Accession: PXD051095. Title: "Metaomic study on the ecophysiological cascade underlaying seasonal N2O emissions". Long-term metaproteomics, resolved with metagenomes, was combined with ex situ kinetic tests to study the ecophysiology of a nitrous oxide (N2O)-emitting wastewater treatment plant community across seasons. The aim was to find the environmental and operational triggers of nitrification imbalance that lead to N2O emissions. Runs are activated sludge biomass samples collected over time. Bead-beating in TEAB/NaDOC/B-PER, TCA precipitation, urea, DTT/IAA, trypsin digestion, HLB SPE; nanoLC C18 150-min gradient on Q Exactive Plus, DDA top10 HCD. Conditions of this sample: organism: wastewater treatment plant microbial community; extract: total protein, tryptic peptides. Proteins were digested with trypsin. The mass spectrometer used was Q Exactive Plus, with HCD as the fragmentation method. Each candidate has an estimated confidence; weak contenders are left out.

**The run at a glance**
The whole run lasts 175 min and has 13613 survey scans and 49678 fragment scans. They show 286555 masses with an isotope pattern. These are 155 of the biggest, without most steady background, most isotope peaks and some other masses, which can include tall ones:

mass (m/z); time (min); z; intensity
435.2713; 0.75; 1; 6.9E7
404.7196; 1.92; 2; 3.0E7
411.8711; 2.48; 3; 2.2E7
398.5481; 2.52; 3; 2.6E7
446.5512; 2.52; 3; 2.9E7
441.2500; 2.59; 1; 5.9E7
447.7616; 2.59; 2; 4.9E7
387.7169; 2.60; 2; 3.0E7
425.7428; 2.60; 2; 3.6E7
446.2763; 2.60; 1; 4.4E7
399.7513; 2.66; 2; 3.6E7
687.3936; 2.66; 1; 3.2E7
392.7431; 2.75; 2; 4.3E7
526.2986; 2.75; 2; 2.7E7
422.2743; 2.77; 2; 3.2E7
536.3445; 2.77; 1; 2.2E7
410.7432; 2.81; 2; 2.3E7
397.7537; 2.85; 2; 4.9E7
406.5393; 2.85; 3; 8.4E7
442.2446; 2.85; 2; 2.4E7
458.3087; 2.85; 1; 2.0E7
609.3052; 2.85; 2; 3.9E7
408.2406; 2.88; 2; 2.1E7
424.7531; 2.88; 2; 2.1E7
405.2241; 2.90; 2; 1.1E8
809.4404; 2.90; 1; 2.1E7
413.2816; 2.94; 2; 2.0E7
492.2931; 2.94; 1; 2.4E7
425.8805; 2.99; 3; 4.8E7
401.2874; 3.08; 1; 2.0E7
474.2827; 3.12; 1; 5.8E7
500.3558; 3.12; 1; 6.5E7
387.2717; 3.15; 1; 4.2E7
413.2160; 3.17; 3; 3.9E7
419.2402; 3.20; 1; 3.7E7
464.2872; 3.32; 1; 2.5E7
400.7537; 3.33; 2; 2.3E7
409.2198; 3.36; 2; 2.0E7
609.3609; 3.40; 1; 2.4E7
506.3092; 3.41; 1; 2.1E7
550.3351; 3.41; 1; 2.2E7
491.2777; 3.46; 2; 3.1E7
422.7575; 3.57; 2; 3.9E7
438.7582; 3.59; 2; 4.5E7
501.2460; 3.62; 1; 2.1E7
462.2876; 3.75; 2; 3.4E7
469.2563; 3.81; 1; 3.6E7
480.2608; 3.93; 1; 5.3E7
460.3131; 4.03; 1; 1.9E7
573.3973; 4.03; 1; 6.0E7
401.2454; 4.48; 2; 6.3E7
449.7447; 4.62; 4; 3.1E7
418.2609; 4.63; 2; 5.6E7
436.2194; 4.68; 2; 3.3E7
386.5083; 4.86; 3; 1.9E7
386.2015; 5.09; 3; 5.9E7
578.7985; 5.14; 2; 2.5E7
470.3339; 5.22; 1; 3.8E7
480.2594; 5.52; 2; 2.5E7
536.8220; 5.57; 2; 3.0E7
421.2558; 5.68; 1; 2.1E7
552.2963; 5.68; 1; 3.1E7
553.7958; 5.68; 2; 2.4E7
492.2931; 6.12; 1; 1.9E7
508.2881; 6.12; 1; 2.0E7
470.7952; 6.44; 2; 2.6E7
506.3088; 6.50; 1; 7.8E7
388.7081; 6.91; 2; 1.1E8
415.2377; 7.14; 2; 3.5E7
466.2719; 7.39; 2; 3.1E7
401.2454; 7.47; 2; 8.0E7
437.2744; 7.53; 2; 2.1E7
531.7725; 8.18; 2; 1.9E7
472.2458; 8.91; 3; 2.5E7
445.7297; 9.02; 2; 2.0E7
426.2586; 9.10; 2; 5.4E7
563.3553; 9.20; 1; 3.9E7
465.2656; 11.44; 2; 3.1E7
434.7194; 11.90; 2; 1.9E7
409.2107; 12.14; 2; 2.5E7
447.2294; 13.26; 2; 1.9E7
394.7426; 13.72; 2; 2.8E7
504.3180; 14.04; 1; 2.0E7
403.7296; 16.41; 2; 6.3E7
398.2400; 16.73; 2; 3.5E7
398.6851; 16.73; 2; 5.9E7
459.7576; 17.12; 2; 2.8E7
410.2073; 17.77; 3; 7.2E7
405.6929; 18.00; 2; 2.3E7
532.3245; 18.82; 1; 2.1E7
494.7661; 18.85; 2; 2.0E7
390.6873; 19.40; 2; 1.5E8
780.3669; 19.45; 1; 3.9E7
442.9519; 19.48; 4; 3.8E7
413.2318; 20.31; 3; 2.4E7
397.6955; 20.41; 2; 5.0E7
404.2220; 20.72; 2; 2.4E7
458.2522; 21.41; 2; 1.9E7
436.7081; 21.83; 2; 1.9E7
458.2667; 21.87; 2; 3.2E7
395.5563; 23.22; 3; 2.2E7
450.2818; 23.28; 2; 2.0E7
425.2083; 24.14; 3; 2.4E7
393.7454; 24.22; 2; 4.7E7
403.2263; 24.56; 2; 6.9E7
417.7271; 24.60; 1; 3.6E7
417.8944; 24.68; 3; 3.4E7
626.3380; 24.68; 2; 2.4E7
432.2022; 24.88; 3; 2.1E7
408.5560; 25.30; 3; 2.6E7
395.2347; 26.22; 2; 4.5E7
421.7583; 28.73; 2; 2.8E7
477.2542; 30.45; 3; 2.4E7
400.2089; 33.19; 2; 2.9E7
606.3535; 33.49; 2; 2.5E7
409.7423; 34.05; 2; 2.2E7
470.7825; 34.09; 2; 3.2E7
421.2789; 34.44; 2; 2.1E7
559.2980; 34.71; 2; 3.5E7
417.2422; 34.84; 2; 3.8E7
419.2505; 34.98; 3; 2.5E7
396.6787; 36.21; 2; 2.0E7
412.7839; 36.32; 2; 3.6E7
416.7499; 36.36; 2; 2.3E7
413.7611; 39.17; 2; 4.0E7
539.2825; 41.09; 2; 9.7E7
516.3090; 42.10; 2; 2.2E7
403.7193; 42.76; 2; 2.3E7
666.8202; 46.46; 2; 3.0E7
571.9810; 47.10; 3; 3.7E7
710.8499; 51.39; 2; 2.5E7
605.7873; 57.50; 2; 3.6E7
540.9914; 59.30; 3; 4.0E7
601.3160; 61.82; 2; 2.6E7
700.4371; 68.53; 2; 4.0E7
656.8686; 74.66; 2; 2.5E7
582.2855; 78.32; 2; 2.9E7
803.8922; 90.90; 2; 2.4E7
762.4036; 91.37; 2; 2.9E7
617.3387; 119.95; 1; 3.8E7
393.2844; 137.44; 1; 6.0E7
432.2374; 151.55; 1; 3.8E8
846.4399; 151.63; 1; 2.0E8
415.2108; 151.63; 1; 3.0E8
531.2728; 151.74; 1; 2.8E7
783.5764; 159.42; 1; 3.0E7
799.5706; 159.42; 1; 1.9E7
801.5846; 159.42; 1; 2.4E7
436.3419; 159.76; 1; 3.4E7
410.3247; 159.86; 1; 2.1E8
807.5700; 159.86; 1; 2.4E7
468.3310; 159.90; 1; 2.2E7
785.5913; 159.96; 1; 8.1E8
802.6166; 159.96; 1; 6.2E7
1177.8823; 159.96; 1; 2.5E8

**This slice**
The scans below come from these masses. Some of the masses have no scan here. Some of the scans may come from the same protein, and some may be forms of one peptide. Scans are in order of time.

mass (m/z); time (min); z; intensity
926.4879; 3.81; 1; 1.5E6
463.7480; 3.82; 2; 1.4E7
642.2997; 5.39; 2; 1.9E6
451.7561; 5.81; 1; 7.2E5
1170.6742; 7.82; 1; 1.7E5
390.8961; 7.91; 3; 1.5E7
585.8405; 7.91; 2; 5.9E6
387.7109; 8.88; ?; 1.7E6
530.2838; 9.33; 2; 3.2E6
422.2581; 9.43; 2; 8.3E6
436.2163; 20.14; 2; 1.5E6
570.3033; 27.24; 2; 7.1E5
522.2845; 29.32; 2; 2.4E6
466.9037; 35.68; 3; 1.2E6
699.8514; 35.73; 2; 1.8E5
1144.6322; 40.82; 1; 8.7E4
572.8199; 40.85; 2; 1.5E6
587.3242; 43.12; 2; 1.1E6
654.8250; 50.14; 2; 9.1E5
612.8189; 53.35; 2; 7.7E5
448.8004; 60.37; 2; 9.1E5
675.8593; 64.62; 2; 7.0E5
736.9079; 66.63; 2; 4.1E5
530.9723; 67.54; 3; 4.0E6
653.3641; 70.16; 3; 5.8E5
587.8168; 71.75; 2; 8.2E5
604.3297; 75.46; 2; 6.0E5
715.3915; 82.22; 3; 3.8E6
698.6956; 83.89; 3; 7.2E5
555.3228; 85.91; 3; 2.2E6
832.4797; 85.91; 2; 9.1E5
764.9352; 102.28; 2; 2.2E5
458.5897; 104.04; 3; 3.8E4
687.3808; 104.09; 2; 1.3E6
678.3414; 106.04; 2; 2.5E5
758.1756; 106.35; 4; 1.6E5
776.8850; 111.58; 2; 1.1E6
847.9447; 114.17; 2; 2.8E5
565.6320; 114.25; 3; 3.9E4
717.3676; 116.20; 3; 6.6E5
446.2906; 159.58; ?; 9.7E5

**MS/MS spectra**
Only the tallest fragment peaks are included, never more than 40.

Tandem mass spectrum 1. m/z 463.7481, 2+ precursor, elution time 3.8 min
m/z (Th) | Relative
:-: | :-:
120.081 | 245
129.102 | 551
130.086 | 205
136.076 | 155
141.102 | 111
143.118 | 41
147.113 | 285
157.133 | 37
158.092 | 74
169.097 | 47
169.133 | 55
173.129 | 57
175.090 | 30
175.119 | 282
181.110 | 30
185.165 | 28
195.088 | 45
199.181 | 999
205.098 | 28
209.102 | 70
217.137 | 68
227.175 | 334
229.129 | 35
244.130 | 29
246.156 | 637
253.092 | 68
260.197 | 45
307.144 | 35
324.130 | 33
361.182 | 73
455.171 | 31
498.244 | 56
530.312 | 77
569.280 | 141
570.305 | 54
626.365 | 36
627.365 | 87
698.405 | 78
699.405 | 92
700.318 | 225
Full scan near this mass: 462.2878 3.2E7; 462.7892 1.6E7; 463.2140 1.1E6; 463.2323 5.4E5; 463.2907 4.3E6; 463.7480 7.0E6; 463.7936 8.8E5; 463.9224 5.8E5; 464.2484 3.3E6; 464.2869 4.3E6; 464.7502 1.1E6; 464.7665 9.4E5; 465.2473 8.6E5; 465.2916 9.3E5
Peak identities: 175.12: y1; 246.16: y2; 361.18: y3; 498.24: y4; 569.28: y5; 700.32: y6; 227.18: b2; 158.09: y1-NH3; 229.13: y2-NH3; 199.18: a2; 181.11: internal AH-CO; 209.10: internal AH; 253.09: internal HD; 324.13: internal AHD; 455.17: internal MAHD
Peptide candidates:
1) LIMAHDAR (0.99)

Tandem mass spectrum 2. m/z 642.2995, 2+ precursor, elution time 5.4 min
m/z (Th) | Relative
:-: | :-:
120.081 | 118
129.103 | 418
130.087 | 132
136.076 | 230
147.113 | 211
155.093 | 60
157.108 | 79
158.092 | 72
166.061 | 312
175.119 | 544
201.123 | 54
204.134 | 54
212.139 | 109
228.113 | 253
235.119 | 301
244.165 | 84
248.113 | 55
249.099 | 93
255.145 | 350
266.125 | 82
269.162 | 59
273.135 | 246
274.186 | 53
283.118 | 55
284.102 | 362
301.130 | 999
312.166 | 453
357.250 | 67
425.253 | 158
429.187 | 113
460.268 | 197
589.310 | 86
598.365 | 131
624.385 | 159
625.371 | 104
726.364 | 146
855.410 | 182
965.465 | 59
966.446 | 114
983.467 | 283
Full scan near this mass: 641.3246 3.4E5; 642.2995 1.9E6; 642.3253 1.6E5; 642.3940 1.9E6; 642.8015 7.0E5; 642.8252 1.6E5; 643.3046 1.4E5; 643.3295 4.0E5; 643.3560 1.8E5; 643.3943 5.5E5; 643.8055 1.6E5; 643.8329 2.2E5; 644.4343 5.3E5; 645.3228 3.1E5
Peak identities: 175.12: y1; 274.19: y2; 460.27: y3; 589.31: y4; 726.36: y5; 855.41: y6; 983.47: y7; 301.13: b2; 429.19: b3; 157.11: y1-H2O; 158.09: y1-NH3; 965.47: y7-H2O; 966.45: y7-NH3; 283.12: b2-H2O; 273.14: a2; 266.13: internal HQ; 136.08: immonium Y
Peptide candidates:
1) YHQEHEWVR (0.99)

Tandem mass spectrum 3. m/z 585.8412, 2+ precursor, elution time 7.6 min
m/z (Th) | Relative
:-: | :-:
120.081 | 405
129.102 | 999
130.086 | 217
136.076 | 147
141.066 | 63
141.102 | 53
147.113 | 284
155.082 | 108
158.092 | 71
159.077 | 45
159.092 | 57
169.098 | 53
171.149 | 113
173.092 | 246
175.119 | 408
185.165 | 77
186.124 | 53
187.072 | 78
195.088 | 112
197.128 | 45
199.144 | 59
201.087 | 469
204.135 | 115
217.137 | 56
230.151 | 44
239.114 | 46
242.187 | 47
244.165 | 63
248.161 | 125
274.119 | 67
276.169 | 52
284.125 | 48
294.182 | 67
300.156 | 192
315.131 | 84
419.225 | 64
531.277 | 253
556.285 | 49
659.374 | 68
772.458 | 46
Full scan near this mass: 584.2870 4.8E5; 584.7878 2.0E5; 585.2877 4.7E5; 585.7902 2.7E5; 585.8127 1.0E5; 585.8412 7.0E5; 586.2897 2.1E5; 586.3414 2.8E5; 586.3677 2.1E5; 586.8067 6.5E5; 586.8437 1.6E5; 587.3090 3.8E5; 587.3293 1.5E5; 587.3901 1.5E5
Peak identities: 147.11: y1; 248.16: y2; 531.28: y5; 659.37: y6; 772.46: y7; 201.09: b2; 300.16: b3; 129.10: y1-H2O; 130.09: y1-NH3; 230.15: y2-H2O; 173.09: a2; 284.13: internal PGE
Peptide candidates:
1) AEVVLKPGETK (0.99)

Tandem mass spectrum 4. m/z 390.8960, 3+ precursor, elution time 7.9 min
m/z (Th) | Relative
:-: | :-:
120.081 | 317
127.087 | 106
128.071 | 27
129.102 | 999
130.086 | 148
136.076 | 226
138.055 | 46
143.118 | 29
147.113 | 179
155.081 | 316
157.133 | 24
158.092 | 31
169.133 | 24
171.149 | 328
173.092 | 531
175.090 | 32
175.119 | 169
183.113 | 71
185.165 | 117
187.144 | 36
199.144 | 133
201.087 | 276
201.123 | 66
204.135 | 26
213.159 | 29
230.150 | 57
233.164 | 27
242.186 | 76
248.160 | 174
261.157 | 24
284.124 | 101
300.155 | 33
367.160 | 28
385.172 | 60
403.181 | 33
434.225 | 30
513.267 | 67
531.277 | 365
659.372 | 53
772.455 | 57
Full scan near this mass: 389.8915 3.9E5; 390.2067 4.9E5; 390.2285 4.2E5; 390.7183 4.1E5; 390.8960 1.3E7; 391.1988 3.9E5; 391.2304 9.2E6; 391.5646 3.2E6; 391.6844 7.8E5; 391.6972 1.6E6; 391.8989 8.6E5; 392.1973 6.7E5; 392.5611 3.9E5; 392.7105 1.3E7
The same neutral mass as scan 3, in a different charge state and at about the same time. Shared peaks include scan 3's b2, b3, y1, y2, y5, y6 and y7.
Peak identities: 147.11: y1; 248.16: y2; 434.23: y4; 531.28: y5; 659.37: y6; 772.46: y7; 201.09: b2; 300.16: b3; 129.10: y1-H2O; 130.09: y1-NH3; 230.15: y2-H2O; 513.27: y5-H2O; 173.09: a2; 284.12: internal PGE; 385.17: internal PGET
Peptide candidates:
1) AEVVLKPGETK (0.99)

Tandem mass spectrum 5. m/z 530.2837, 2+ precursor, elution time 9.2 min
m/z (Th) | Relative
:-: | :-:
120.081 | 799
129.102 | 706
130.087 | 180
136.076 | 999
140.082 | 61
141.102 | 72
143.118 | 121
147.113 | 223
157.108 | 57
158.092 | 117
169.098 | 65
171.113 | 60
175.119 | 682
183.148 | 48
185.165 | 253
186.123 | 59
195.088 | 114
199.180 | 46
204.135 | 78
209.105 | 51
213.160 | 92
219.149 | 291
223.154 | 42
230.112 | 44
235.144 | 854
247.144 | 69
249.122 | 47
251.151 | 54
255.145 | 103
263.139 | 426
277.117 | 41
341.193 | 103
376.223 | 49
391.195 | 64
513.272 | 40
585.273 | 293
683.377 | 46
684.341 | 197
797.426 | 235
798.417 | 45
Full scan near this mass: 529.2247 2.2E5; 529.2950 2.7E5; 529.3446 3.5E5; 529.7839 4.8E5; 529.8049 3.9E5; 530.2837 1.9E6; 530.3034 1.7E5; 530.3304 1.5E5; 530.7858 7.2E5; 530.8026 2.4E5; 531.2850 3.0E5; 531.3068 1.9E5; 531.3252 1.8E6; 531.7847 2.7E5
Peak identities: 175.12: y1; 391.20: y3; 585.27: y5; 684.34: y6; 797.43: y7; 263.14: b2; 376.22: b3; 157.11: y1-H2O; 158.09: y1-NH3; 235.14: a2; 185.17: internal VI-CO; 195.09: internal GH; 213.16: internal VI; 136.08: immonium Y
Peptide candidates:
1) YVIVGHSER (0.98)

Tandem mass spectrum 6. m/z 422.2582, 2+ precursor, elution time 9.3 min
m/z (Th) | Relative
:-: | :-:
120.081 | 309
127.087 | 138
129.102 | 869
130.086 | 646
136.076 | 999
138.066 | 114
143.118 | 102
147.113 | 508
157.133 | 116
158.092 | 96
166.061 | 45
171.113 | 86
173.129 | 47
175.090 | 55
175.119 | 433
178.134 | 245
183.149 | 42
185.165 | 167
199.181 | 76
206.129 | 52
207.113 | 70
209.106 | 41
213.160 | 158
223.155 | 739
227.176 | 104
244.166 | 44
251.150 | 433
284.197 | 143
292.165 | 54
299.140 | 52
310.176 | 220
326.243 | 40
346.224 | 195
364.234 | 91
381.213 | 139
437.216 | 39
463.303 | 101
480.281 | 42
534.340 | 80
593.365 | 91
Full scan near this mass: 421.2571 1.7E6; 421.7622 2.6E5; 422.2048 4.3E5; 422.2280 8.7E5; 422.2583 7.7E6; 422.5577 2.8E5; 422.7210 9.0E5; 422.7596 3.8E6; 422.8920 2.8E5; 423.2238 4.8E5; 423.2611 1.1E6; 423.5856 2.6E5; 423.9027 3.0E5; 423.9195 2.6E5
Peak identities: 147.11: y1; 310.18: y2; 381.21: y3; 480.28: y4; 593.37: y5; 251.15: b2; 364.23: b3; 463.30: b4; 534.34: b5; 129.10: y1-H2O; 130.09: y1-NH3; 292.17: y2-H2O; 346.22: b3-H2O; 223.16: a2; 143.12: internal VA-CO; 171.11: internal VA; 185.17: internal LV-CO; 199.18: internal IL-CO; 213.16: internal LV; 227.18: internal IL; 284.20: internal LVA; 326.24: internal ILV; 136.08: immonium Y
Peptide candidates:
1) HILVAYK (0.50)
2) HLLVAYK (0.50)
Mass alone cannot separate the I and L versions.

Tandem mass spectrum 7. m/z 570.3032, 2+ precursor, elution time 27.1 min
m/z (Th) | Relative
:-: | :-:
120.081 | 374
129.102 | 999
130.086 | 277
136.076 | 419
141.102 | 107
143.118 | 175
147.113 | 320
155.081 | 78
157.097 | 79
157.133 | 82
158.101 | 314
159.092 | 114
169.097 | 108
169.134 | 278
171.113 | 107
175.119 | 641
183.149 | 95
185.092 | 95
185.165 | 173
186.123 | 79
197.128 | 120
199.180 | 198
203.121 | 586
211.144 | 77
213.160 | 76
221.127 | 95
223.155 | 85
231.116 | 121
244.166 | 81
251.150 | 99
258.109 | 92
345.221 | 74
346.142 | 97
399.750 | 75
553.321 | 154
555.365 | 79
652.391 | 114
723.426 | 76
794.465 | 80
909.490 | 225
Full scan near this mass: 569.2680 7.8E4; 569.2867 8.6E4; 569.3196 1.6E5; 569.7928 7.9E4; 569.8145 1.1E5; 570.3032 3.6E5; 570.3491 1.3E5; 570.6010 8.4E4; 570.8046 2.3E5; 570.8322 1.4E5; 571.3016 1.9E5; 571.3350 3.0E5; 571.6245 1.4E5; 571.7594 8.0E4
Peak identities: 175.12: y1; 345.22: y3; 553.32: y5; 652.39: y6; 723.43: y7; 794.47: y8; 909.49: y9; 231.12: b2; 346.14: b3; 203.12: a2; 258.11: internal DAA
Peptide candidates:
1) MVDAAVAHGLR (0.99)

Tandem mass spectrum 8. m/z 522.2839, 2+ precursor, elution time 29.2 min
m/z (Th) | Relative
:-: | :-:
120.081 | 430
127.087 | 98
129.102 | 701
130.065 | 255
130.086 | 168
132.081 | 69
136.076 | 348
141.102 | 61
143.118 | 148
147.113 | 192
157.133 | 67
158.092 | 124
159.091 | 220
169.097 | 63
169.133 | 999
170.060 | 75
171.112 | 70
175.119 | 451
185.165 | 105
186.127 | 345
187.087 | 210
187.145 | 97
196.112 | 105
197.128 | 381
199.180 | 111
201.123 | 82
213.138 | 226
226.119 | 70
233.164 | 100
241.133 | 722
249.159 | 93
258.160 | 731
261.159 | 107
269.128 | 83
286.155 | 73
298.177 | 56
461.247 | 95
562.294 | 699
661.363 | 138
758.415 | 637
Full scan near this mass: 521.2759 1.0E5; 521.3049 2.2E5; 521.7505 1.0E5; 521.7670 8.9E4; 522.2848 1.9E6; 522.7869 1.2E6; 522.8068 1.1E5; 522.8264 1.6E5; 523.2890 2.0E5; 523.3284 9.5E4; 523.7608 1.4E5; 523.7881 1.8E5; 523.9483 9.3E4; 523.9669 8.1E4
Peak identities: 175.12: y1; 461.25: y4; 562.29: y5; 661.36: y6; 758.42: y7; 286.16: b2; 158.09: y1-NH3; 258.16: a2; 298.18: internal PVT; 159.09: immonium W
Peptide candidates:
1) WVPVTAQSR (0.99)

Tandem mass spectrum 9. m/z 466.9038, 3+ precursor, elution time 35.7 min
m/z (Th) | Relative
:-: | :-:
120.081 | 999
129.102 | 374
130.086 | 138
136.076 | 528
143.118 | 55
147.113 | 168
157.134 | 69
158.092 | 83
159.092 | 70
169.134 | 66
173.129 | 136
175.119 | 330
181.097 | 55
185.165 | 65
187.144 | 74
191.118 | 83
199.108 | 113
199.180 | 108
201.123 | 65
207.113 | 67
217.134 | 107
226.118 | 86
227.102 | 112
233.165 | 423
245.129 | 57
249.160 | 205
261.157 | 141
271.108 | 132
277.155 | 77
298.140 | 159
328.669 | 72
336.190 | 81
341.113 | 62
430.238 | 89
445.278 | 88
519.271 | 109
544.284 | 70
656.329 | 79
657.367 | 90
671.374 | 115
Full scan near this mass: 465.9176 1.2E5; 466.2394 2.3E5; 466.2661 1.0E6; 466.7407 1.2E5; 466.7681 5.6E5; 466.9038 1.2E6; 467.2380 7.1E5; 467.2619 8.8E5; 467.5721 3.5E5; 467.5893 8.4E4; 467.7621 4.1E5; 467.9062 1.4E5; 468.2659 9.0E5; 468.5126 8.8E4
Peak identities: 175.12: y1; 519.27: y4; 656.33: y5; 328.67: y5^2+; 158.09: y1-NH3; 136.08: immonium Y
Peptide candidates:
1) NPYAPTVHMNVR (0.90)

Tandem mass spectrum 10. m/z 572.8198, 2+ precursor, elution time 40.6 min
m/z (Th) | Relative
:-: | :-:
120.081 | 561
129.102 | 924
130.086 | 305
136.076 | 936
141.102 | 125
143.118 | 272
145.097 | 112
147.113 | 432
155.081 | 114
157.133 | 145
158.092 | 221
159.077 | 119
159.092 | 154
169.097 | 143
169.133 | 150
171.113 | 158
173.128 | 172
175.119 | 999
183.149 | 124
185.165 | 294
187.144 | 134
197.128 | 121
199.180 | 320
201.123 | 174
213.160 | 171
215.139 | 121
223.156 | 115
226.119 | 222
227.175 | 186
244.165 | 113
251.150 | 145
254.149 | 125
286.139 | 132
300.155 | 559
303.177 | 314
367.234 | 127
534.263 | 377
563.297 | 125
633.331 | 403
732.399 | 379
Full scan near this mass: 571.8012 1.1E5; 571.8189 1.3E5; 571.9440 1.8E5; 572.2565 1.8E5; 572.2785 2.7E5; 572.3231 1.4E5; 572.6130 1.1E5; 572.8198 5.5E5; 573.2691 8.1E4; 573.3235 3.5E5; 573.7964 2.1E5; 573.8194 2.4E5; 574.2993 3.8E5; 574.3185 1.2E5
Peak identities: 175.12: y1; 534.26: y5; 633.33: y6; 732.40: y7; 300.16: b3; 158.09: y1-NH3; 159.08: a2
Peptide candidates:
1) ADLLVVGTSNR (0.99)

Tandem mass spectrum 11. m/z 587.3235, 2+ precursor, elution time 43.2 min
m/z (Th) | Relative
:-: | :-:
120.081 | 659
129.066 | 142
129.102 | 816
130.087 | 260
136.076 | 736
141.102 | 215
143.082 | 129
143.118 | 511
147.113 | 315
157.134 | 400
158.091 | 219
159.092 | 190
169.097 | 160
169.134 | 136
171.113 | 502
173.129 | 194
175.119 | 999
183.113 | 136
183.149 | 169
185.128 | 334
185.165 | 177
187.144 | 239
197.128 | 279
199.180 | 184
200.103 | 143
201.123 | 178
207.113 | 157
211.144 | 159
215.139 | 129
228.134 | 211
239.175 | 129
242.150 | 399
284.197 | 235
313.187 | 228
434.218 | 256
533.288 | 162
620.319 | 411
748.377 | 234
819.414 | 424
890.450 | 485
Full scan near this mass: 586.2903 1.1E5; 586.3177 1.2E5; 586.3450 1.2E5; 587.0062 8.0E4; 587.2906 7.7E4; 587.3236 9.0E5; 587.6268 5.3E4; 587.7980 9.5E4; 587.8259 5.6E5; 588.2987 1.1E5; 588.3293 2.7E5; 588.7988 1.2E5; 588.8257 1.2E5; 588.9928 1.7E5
Peak identities: 175.12: y1; 434.22: y4; 533.29: y5; 620.32: y6; 748.38: y7; 819.41: y8; 890.45: y9; 171.11: b2; 284.20: b3; 158.09: y1-NH3; 143.12: a2; 242.15: internal GIA; 313.19: internal GIAA
Peptide candidates:
1) IGIAAQSVGMAR (0.99)

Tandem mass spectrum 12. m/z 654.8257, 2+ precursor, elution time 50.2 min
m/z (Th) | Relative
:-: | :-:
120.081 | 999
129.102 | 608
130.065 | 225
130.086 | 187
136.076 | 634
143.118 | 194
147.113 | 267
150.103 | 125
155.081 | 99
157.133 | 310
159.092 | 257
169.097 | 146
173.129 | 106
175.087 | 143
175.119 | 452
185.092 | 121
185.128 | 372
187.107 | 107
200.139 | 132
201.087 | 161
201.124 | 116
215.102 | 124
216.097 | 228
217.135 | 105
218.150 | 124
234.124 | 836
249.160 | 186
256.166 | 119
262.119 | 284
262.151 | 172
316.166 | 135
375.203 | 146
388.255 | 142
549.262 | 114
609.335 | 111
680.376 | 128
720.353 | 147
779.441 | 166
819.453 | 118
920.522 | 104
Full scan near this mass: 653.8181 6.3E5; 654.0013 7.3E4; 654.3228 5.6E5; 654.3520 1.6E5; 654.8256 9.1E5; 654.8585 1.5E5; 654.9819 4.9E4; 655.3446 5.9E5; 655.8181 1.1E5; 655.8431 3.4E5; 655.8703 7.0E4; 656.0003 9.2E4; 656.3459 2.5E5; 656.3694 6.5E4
Peak identities: 147.11: y1; 720.35: y8; 262.12: b2; 375.20: b3; 129.10: y1-H2O; 130.09: y1-NH3; 234.12: a2; 120.08: immonium F
Peptide candidates:
1) NFLDVGGGATTEK (0.60)
2) other (0.40)

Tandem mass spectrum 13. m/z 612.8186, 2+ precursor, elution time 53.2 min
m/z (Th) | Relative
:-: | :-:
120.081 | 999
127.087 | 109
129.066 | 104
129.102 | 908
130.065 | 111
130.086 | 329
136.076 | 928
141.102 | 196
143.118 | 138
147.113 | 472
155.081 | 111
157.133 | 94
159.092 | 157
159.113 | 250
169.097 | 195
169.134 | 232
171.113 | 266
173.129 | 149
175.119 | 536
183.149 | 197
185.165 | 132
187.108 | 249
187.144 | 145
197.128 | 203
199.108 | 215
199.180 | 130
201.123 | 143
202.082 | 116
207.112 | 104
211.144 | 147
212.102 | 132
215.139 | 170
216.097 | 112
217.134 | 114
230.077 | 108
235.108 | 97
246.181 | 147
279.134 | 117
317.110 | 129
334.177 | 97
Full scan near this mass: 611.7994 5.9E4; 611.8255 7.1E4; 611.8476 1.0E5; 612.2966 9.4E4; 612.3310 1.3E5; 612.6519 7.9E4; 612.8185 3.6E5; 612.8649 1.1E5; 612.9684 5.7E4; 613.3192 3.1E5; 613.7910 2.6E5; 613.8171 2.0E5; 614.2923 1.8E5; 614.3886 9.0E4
Peak identities: 147.11: y1; 246.18: y2; 187.11: b2; 129.10: y1-H2O; 130.09: y1-NH3; 169.10: b2-H2O; 159.11: a2; 317.11: internal SND; 334.18: internal VYA; 136.08: immonium Y
Peptide candidates:
1) VSNDVVYAMVK (0.90)

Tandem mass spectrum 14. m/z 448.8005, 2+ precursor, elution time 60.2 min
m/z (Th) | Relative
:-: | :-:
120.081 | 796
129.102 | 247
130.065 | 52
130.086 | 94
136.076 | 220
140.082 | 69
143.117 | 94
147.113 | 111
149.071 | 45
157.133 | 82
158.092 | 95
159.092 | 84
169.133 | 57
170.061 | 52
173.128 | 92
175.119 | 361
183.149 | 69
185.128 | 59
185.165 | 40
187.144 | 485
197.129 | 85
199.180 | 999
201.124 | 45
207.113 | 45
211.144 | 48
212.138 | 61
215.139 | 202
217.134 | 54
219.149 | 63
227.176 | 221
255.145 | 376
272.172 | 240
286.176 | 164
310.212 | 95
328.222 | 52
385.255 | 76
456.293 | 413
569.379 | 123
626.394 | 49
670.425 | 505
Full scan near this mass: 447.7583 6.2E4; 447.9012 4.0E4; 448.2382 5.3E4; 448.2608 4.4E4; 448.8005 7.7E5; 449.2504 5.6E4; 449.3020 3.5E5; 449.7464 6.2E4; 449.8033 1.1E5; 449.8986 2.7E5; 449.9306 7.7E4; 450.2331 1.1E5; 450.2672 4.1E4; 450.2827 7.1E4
Peak identities: 175.12: y1; 272.17: y2; 385.26: y3; 456.29: y4; 569.38: y5; 670.43: y6; 227.18: b2; 328.22: b3; 158.09: y1-NH3; 255.15: y2-NH3; 310.21: b3-H2O; 199.18: a2; 157.13: internal IA-CO; 183.15: internal IP-CO; 185.13: internal IA; 187.14: internal IT-CO; 197.13: internal IT-H2O; 211.14: internal IP; 215.14: internal IT; 286.18: internal TIA
Peptide candidates:
1) LITIAIPR (0.50)
2) LITLALPR (0.50)
Mass alone cannot separate the I and L versions.

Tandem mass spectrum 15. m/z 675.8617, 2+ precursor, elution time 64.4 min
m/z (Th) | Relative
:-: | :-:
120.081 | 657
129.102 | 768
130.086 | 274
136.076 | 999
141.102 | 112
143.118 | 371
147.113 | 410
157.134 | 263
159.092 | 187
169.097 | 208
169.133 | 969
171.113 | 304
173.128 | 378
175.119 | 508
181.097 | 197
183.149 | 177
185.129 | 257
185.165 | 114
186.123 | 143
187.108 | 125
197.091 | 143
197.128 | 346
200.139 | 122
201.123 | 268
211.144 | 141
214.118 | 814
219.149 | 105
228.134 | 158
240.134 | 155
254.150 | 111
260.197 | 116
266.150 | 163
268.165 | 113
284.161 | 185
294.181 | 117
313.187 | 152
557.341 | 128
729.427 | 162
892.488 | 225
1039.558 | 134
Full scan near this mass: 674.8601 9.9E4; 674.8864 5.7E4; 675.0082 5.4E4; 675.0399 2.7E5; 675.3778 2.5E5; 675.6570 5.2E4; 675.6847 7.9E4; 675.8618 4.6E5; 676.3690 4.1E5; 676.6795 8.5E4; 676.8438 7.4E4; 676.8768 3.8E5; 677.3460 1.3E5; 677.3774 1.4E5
Peak identities: 147.11: y1; 197.13: b2; 284.16: b3; 129.10: y1-H2O; 130.09: y1-NH3; 186.12: y2-H2O; 187.11: y2-NH3; 266.15: b3-H2O; 169.13: a2; 120.08: immonium F
Peptide candidates:
1) PVSLMVNTFGTGK (0.25)
2) other (0.75)

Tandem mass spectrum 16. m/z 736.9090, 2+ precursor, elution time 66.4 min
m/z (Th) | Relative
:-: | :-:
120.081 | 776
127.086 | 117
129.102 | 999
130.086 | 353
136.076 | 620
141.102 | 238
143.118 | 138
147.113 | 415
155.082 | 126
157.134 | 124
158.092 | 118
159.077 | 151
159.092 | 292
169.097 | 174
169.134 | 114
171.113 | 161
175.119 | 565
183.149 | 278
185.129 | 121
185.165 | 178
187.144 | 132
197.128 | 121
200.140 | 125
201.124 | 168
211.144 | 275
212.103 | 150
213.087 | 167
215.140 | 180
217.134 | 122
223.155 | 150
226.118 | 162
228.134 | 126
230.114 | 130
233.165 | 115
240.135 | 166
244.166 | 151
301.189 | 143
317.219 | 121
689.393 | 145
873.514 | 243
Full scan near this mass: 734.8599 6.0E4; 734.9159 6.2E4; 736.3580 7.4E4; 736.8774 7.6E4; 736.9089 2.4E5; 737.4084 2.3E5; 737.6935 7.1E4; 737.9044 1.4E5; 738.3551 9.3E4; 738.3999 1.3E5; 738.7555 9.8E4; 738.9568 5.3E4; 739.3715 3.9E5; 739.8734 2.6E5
Peak identities: 175.12: y1; 689.39: y7; 873.51: y9; 158.09: y1-NH3; 159.08: a2
Peptide candidates:
1) GETQALAIATLGTAR (0.60)
2) other (0.40)

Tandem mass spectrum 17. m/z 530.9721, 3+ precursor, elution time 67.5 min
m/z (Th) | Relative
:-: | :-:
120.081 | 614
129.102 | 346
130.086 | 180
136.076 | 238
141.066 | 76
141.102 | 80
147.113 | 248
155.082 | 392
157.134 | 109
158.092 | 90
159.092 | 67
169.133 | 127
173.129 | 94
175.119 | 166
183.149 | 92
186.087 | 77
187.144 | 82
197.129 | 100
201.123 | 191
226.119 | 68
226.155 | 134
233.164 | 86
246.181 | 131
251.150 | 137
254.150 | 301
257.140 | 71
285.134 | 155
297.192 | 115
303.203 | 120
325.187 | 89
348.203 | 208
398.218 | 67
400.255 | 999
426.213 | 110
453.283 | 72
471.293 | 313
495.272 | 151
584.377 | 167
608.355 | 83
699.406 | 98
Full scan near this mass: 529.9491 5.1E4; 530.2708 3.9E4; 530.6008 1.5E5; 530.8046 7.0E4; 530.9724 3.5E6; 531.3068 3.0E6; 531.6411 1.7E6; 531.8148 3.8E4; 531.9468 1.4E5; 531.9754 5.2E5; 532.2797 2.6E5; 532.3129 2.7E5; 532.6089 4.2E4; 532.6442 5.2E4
Peak identities: 147.11: y1; 246.18: y2; 303.20: y3; 400.26: y4; 471.29: y5; 584.38: y6; 699.41: y7; 197.13: b2; 129.10: y1-H2O; 130.09: y1-NH3; 169.13: a2; 155.08: internal PG; 158.09: internal NA-CO; 186.09: internal NA; 226.12: internal APG; 251.15: internal LH; 254.15: internal PGV; 257.14: internal HF-CO; 285.13: internal HF; 325.19: internal APGV; 348.20: internal PLH; 398.22: internal LHF; 495.27: internal PLHF; 608.36: internal PLHFI; 120.08: immonium F
Peptide candidates:
1) VPLHFINADIAPGVK (0.99)

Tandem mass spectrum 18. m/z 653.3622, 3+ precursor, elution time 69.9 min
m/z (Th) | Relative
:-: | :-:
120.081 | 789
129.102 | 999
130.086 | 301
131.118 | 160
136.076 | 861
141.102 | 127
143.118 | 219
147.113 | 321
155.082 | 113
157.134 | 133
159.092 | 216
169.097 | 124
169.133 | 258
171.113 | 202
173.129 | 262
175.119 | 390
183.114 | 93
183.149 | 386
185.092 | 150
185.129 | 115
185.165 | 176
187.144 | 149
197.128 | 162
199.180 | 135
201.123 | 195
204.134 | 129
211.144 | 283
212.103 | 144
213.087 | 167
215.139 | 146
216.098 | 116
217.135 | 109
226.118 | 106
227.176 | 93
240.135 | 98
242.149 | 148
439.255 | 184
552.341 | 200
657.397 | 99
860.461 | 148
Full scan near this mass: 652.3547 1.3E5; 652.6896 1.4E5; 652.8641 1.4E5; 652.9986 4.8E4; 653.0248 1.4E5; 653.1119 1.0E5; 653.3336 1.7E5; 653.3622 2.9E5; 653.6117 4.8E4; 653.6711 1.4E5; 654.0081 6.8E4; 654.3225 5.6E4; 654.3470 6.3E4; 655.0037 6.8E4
Peak identities: no ion series assigned
Peptide candidates: no reliable match

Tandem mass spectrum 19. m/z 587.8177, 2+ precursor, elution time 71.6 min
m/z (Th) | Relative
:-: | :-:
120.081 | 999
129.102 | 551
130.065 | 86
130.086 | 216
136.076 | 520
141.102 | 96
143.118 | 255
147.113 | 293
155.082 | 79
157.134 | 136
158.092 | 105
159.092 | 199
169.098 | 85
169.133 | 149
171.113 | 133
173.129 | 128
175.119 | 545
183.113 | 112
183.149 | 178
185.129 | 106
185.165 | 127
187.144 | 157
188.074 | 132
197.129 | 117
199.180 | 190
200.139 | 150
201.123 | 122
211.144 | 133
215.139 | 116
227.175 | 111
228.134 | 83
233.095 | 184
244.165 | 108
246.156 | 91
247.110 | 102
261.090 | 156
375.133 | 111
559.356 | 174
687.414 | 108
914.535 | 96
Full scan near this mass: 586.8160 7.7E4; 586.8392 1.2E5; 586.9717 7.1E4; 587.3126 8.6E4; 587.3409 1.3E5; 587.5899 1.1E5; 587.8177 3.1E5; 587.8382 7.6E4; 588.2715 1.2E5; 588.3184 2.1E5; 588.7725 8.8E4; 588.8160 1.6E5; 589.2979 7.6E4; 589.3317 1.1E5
Peak identities: 175.12: y1; 246.16: y2; 559.36: y5; 687.41: y6; 914.54: y8; 261.09: b2; 375.13: b3; 158.09: y1-NH3; 233.10: a2
Peptide candidates:
1) MENLQSLLAR (0.99)

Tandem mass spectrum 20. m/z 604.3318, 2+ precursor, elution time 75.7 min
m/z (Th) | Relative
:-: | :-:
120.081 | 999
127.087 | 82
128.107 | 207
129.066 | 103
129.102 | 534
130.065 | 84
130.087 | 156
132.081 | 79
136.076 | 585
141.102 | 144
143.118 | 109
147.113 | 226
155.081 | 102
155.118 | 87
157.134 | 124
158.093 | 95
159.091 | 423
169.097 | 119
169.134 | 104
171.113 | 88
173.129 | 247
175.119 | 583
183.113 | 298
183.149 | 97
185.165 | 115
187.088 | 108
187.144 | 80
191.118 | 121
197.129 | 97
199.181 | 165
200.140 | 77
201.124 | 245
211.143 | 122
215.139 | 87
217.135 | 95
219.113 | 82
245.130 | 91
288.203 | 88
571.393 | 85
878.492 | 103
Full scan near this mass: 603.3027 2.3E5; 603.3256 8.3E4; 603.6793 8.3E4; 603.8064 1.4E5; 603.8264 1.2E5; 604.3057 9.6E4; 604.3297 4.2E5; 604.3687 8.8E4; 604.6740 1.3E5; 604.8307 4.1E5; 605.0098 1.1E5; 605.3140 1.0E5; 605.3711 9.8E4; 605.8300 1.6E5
Peak identities: 175.12: y1; 288.20: y2; 878.49: y7; 201.12: b2; 158.09: y1-NH3; 183.11: b2-H2O; 173.13: a2; 120.08: immonium F
Peptide candidates:
1) VTEAFQIMLR (0.90)

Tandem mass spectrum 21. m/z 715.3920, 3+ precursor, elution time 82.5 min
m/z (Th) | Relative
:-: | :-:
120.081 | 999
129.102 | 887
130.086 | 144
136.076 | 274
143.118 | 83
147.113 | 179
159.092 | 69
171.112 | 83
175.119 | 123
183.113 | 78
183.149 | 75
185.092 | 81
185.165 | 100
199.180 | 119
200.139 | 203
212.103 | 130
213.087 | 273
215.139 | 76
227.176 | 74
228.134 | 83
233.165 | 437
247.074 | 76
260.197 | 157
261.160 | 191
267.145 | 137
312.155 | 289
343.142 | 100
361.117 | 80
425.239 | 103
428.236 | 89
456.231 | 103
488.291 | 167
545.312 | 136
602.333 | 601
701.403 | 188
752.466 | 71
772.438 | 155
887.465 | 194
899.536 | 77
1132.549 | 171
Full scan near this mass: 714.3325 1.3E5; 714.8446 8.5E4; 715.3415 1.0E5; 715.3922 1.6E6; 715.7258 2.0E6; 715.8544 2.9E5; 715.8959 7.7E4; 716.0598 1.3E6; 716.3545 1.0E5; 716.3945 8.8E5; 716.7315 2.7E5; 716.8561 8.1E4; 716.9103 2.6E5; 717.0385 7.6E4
Peak identities: 147.11: y1; 260.20: y2; 488.29: y4; 545.31: y5; 602.33: y6; 701.40: y7; 772.44: y8; 887.47: y9; 1132.55: y12; 200.14: b2; 752.47: b7; 899.54: b8; 129.10: y1-H2O; 130.09: y1-NH3; 183.11: b2-NH3; 143.12: internal LG-CO; 171.11: internal LG; 185.09: internal PD-CO; 212.10: internal GGP; 213.09: internal PD; 228.13: internal LGG; 233.17: internal IF-CO; 247.07: internal MD; 261.16: internal IF; 312.16: internal PDV; 343.14: internal GGPM; 361.12: internal GGMD; 425.24: internal PDVI; 120.08: immonium F
Peptide candidates:
1) AKKPDVIFLGGMDAVGGPMLK (0.75)
2) other (0.25)

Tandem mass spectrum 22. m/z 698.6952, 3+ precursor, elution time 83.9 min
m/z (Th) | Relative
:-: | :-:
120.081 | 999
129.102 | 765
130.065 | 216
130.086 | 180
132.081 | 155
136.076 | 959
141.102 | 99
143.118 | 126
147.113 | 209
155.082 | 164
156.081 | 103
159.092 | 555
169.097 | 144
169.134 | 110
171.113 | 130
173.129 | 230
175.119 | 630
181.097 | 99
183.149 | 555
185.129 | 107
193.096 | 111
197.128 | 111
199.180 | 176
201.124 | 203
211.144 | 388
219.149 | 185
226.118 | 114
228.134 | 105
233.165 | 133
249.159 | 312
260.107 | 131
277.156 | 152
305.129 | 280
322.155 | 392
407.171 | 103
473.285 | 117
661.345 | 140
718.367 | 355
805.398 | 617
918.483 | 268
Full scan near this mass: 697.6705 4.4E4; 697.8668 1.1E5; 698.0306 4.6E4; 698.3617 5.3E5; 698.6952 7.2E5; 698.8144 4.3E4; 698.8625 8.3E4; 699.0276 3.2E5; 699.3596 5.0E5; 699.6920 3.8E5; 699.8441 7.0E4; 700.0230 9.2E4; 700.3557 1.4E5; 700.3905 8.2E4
Peak identities: 175.12: y1; 473.29: y4; 661.35: y6; 718.37: y7; 805.40: y8; 918.48: y9; 407.17: b3; 322.16: a2; 136.08: immonium Y; 159.09: immonium W
Peptide candidates:
1) WYGMKPTTPIISGGMNALR isolated at M+1 (0.90)

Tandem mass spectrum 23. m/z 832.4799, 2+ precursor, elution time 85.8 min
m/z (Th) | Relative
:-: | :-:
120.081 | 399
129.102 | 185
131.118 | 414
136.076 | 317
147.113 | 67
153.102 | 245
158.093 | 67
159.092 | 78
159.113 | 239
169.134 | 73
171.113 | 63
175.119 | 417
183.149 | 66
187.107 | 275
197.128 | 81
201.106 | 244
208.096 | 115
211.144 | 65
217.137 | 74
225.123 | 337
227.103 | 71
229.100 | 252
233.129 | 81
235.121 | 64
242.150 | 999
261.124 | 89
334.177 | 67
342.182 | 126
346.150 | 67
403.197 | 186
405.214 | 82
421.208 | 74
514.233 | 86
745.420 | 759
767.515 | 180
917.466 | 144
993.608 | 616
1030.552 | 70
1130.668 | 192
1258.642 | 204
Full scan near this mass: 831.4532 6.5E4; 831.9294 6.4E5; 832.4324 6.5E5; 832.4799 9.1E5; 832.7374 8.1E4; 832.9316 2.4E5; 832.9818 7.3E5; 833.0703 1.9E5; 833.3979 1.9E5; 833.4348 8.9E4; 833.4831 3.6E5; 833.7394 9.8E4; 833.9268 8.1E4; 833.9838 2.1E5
Peak identities: 175.12: y1; 767.52: y7; 993.61: y9; 1130.67: y10; 187.11: b2; 334.18: b3; 421.21: b4; 745.42: b14^2+; 158.09: y1-NH3; 403.20: b4-H2O; 159.11: a2; 183.15: internal PL-CO; 211.14: internal PL; 227.10: internal PE; 235.12: internal HP; 120.08: immonium F
Peptide candidates:
1) SVFSIHPEPLVVLAR (0.99)

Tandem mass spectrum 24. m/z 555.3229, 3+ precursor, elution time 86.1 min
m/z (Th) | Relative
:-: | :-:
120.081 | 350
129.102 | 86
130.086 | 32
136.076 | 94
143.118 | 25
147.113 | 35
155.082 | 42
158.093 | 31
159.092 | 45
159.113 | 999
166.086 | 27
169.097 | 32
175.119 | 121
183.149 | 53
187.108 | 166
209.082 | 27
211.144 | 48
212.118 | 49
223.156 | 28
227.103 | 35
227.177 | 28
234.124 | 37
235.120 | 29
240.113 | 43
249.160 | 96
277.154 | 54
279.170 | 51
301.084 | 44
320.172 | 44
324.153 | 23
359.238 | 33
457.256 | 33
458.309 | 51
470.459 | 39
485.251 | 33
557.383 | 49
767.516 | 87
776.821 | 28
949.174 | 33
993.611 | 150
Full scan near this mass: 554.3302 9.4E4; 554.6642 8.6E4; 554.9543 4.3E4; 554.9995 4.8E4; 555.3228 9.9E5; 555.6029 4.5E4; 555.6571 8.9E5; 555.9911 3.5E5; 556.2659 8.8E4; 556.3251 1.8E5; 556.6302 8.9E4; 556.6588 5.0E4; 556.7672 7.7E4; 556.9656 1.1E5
The same neutral mass as scan 23, at another charge and at about the same time. Shared peaks include that scan's b2, y1, y7 and y9.
Peak identities: 175.12: y1; 359.24: y3; 458.31: y4; 557.38: y5; 767.52: y7; 993.61: y9; 187.11: b2; 158.09: y1-NH3; 169.10: b2-H2O; 159.11: a2; 183.15: internal PL-CO; 211.14: internal PL; 227.10: internal PE; 235.12: internal HP; 324.15: internal PEP; 485.25: internal FSIH; 120.08: immonium F
Peptide candidates:
1) SVFSIHPEPLVVLAR (0.99)

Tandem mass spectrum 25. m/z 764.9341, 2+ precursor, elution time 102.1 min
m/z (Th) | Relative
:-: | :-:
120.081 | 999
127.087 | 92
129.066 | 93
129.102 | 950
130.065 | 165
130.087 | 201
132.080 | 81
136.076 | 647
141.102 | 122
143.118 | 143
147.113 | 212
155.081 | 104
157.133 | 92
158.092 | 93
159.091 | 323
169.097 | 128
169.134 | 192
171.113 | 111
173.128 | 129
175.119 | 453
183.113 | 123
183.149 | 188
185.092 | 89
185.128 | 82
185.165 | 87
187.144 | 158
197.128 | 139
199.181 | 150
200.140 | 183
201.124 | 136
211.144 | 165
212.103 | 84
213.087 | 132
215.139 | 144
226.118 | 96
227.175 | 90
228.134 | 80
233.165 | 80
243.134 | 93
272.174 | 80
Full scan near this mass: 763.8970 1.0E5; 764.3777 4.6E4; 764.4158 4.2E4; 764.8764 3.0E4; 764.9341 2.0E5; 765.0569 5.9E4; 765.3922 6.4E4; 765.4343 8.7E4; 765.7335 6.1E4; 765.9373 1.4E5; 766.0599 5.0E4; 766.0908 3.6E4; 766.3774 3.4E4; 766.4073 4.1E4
Peak identities: 175.12: y1; 200.14: b2; 158.09: y1-NH3; 183.11: b2-NH3
Peptide candidates:
1) AKLESLVEELIER (0.55)
2) other (0.45)

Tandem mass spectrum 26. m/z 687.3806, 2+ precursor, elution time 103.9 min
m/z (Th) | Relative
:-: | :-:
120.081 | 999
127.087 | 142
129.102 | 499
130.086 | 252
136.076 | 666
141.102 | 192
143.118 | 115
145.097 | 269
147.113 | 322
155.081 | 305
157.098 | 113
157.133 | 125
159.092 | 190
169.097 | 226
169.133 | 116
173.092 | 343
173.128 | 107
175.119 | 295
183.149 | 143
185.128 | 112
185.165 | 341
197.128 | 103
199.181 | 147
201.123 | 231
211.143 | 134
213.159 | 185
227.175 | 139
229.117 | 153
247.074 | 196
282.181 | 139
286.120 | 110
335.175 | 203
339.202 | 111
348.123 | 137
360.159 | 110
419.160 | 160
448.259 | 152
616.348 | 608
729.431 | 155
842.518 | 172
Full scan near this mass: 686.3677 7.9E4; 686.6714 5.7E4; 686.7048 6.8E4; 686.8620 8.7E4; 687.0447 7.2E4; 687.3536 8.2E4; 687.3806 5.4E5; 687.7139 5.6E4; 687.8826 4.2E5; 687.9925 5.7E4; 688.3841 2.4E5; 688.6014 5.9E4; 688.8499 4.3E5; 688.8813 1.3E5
Peak identities: 147.11: y1; 335.18: y3; 448.26: y4; 616.35: y6; 729.43: y7; 842.52: y8; 173.09: b2; 419.16: b4; 129.10: y1-H2O; 130.09: y1-NH3; 155.08: b2-H2O; 286.12: b3-H2O; 145.10: a2; 282.18: internal LPA; 339.20: internal PALG; 348.12: internal TMD; 360.16: internal MDI
Peptide candidates:
1) ATMDILLPALGMK (0.99)

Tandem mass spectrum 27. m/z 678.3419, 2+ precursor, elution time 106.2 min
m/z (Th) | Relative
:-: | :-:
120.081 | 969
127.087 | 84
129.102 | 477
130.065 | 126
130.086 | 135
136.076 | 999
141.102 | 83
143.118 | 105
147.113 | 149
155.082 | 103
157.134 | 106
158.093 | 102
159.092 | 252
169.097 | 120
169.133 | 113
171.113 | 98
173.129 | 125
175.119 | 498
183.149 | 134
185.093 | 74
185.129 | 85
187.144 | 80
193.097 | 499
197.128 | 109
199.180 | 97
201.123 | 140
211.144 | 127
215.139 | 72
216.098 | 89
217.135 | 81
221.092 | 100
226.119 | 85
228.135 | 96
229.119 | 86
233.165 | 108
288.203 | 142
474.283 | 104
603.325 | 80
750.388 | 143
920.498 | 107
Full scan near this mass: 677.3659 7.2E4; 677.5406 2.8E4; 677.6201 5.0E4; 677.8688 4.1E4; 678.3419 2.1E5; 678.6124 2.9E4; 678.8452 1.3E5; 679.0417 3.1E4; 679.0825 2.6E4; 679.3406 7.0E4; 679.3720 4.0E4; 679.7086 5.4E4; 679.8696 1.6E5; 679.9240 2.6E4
Peak identities: 175.12: y1; 288.20: y2; 474.28: y3; 603.33: y4; 750.39: y5; 920.50: y7; 221.09: b2; 158.09: y1-NH3; 193.10: a2; 143.12: internal GL-CO; 171.11: internal GL; 216.10: internal TN; 120.08: immonium F; 136.08: immonium Y; 159.09: immonium W
Peptide candidates:
1) GYTNGLFEWLR (0.99)

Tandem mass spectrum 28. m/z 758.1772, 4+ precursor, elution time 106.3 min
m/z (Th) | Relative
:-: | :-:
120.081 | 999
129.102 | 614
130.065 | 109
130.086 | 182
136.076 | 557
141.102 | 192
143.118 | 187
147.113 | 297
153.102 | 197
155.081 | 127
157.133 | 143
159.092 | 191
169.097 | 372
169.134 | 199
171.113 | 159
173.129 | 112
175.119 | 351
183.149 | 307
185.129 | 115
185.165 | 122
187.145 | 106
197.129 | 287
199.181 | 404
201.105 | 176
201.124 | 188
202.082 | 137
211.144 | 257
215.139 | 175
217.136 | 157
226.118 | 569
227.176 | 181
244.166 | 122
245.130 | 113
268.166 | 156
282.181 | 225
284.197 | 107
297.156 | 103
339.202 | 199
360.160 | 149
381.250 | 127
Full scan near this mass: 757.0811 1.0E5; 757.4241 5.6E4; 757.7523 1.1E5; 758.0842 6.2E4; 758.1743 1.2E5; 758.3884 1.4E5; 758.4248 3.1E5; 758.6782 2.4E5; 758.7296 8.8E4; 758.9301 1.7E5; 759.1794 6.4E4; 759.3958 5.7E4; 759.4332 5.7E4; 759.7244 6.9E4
Peak identities: no ion series assigned
Peptide candidates: none found

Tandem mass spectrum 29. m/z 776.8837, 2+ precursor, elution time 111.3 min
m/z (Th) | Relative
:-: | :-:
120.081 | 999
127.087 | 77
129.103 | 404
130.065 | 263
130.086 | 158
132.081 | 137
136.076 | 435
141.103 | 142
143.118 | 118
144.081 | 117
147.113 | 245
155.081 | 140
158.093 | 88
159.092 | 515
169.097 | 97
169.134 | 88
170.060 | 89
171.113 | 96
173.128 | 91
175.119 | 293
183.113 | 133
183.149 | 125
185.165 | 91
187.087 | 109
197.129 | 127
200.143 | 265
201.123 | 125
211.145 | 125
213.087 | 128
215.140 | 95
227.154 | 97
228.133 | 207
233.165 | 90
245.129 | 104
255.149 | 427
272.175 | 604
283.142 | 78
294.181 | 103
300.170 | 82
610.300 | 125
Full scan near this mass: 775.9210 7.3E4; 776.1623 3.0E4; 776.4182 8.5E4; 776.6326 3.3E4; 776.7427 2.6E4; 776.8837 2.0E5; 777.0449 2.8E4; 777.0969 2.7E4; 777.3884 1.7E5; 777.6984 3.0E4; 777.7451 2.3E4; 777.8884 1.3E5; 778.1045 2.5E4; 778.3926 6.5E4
Peak identities: 147.11: y1; 294.18: y2; 610.30: y5; 300.17: b2; 129.10: y1-H2O; 130.09: y1-NH3; 272.18: a2; 228.13: internal AVG; 120.08: immonium F; 159.09: immonium W
Peptide candidates:
1) WLFGGPDAVGQMFK (0.90)

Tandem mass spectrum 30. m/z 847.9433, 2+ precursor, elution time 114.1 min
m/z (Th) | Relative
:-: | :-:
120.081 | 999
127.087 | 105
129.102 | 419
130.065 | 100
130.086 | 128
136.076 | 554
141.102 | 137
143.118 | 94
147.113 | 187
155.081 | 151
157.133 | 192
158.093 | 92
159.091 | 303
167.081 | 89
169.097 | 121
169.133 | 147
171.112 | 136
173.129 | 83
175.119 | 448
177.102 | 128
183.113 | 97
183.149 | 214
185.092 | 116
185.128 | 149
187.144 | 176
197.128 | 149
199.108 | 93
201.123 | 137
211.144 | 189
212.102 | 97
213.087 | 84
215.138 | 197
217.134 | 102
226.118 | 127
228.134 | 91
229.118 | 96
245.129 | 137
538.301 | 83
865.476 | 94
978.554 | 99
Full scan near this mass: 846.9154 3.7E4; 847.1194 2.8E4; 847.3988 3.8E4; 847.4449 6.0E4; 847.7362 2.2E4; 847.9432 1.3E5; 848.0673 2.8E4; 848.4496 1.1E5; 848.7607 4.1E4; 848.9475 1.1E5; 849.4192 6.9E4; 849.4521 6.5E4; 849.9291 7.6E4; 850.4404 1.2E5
Peak identities: 175.12: y1; 538.30: y4; 865.48: y7; 978.55: y8; 215.14: b2; 158.09: y1-NH3; 197.13: b2-H2O; 187.14: a2; 136.08: immonium Y
Peptide candidates:
1) LTDQQMLDVLSYIR (0.90)

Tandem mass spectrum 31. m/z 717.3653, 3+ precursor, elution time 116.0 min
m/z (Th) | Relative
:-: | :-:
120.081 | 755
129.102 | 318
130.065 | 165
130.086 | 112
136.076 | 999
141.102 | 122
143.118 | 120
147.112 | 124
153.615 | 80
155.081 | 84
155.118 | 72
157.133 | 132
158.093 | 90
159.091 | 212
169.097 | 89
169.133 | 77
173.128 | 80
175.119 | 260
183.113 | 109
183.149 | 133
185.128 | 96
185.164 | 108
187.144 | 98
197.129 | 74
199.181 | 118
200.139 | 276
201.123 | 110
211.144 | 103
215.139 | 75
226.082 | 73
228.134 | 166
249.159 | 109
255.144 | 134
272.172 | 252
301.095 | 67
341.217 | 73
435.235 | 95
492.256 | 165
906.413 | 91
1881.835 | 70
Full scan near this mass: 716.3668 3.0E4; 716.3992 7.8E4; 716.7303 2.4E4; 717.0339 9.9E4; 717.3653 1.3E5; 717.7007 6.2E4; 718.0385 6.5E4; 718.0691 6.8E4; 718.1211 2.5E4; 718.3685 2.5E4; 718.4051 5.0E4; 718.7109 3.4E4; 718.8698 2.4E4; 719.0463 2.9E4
Peak identities: 175.12: y1; 272.17: y2; 435.24: y3; 492.26: y4; 906.41: y7; 228.13: b2; 341.22: b3; 158.09: y1-NH3; 255.14: y2-NH3; 200.14: a2; 136.08: immonium Y; 159.09: immonium W
Peptide candidates:
1) NLLNQGIDVYLNNWGYPR isolated at M+1 (0.80)
2) NLLNQGIDVYLNDWGYPR (0.05)
The fragments do not clearly separate these candidates.

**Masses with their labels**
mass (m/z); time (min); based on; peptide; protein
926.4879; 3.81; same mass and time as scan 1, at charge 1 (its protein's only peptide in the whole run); LIMAHDAR; Tetraheme cytochrome c subunit of nitrate or TMAO reductase (A0A1I4UXC6) (rests on one peptide)
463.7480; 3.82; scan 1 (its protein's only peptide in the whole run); LIMAHDAR; Tetraheme cytochrome c subunit of nitrate or TMAO reductase (A0A1I4UXC6) (rests on one peptide)
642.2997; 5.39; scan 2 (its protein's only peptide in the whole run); YHQEHEWVR; gcvH (rests on one peptide)
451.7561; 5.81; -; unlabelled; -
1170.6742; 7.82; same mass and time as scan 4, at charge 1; AEVVLKPGETK; EfeO-type cupredoxin-like domain-containing protein (D8PB36)
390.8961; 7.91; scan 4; AEVVLKPGETK; EfeO-type cupredoxin-like domain-containing protein (D8PB36)
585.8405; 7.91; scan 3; AEVVLKPGETK; EfeO-type cupredoxin-like domain-containing protein (D8PB36)
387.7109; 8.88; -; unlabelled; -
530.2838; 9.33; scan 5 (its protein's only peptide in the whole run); YVIVGHSER; tpiA (rests on one peptide)
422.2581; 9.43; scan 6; HILVAYK (I or L uncertain); Ribulose bisphosphate carboxylase (A0A6A7RNG5)
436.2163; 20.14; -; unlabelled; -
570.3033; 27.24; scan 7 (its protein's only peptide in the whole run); MVDAAVAHGLR; Malyl-CoA lyase (A0A5S4ENQ5) (rests on one peptide)
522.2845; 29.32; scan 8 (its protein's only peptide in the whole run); WVPVTAQSR; Glutamate/aspartate periplasmic-binding protein (A0A084Y6D9) (rests on one peptide)
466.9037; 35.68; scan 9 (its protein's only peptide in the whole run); NPYAPTVHMNVR; hemF (rests on one peptide)
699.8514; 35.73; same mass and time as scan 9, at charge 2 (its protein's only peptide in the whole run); NPYAPTVHMNVR; hemF (rests on one peptide)
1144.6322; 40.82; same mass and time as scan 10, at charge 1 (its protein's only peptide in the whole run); ADLLVVGTSNR; Nucleotide-binding universal stress protein, UspA family (A0A286A3S2) (rests on one peptide)
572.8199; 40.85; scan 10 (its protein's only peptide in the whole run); ADLLVVGTSNR; Nucleotide-binding universal stress protein, UspA family (A0A286A3S2) (rests on one peptide)
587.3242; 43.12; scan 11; IGIAAQSVGMAR; Acyl-CoA dehydrogenase (A0ABX1TWB7)
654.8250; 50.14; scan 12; NFLDVGGGATTEK (uncertain); sucC, if the peptide is right
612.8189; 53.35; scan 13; VSNDVVYAMVK; TAXI family TRAP transporter solute-binding subunit (A0ABX1TWU1)
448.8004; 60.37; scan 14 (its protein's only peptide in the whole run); LITIAIPR (I or L uncertain); rplE (rests on one peptide)
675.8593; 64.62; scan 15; PVSLMVNTFGTGK (only a guess); metK, if the peptide is right
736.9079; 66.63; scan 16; GETQALAIATLGTAR (uncertain); pnp, if the peptide is right
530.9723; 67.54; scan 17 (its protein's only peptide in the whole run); VPLHFINADIAPGVK; rplY (rests on one peptide)
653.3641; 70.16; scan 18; unlabelled; -
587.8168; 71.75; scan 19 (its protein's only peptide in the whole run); MENLQSLLAR; D-3-phosphoglycerate dehydrogenase (A0A5S4ESZ2) (rests on one peptide)
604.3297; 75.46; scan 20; VTEAFQIMLR; sucC
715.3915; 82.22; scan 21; AKKPDVIFLGGMDAVGGPMLK (uncertain); -
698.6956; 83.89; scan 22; WYGMKPTTPIISGGMNALR isolated at M+1; Ribulose bisphosphate carboxylase (A0A6A7RNG5)
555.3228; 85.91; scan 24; SVFSIHPEPLVVLAR; TAXI family TRAP transporter solute-binding subunit (A0ABX1TWU1)
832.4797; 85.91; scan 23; SVFSIHPEPLVVLAR; TAXI family TRAP transporter solute-binding subunit (A0ABX1TWU1)
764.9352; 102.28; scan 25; AKLESLVEELIER (uncertain); dnaK, if the peptide is right
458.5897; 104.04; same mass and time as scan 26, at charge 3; ATMDILLPALGMK; TAXI family TRAP transporter solute-binding subunit (A0ABX1TWU1)
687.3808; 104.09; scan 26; ATMDILLPALGMK; TAXI family TRAP transporter solute-binding subunit (A0ABX1TWU1)
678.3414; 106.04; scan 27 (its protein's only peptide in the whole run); GYTNGLFEWLR; Cytochrome c oxidase (B(O/a)3-type) chain I (A0A5S4EK19) (rests on one peptide)
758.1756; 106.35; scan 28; unlabelled; -
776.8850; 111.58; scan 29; WLFGGPDAVGQMFK; Poly(3-hydroxyalkanoate) polymerase subunit PhaC (A0A5S4ETJ4)
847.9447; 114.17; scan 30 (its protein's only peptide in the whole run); LTDQQMLDVLSYIR; Cytochrome c domain-containing protein (A0ABN7LQ94) (rests on one peptide)
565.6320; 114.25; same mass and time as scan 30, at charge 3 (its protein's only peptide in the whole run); LTDQQMLDVLSYIR; Cytochrome c domain-containing protein (A0ABN7LQ94) (rests on one peptide)
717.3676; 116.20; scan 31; NLLNQGIDVYLNNWGYPR isolated at M+1 (uncertain); Poly(3-hydroxyalkanoate) polymerase subunit PhaC (A0A6A7RVW5), if the peptide is right
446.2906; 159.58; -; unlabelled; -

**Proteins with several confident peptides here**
- Scans 6 and 22: 2 peptides of Ribulose bisphosphate carboxylase (CRU78_00135, A0A6A7RNG5, Candidatus Accumulibacter). These scans cover residues 23-29 and 357-375 of its 459 residues.
- Scans 13, 23, 24 and 26: 3 peptides of TAXI family TRAP transporter solute-binding subunit (E4Q23_13405, A0ABX1TWU1, Candidatus Accumulibacter). These scans cover residues 112-126, 153-165 and 264-274 of its 321 residues.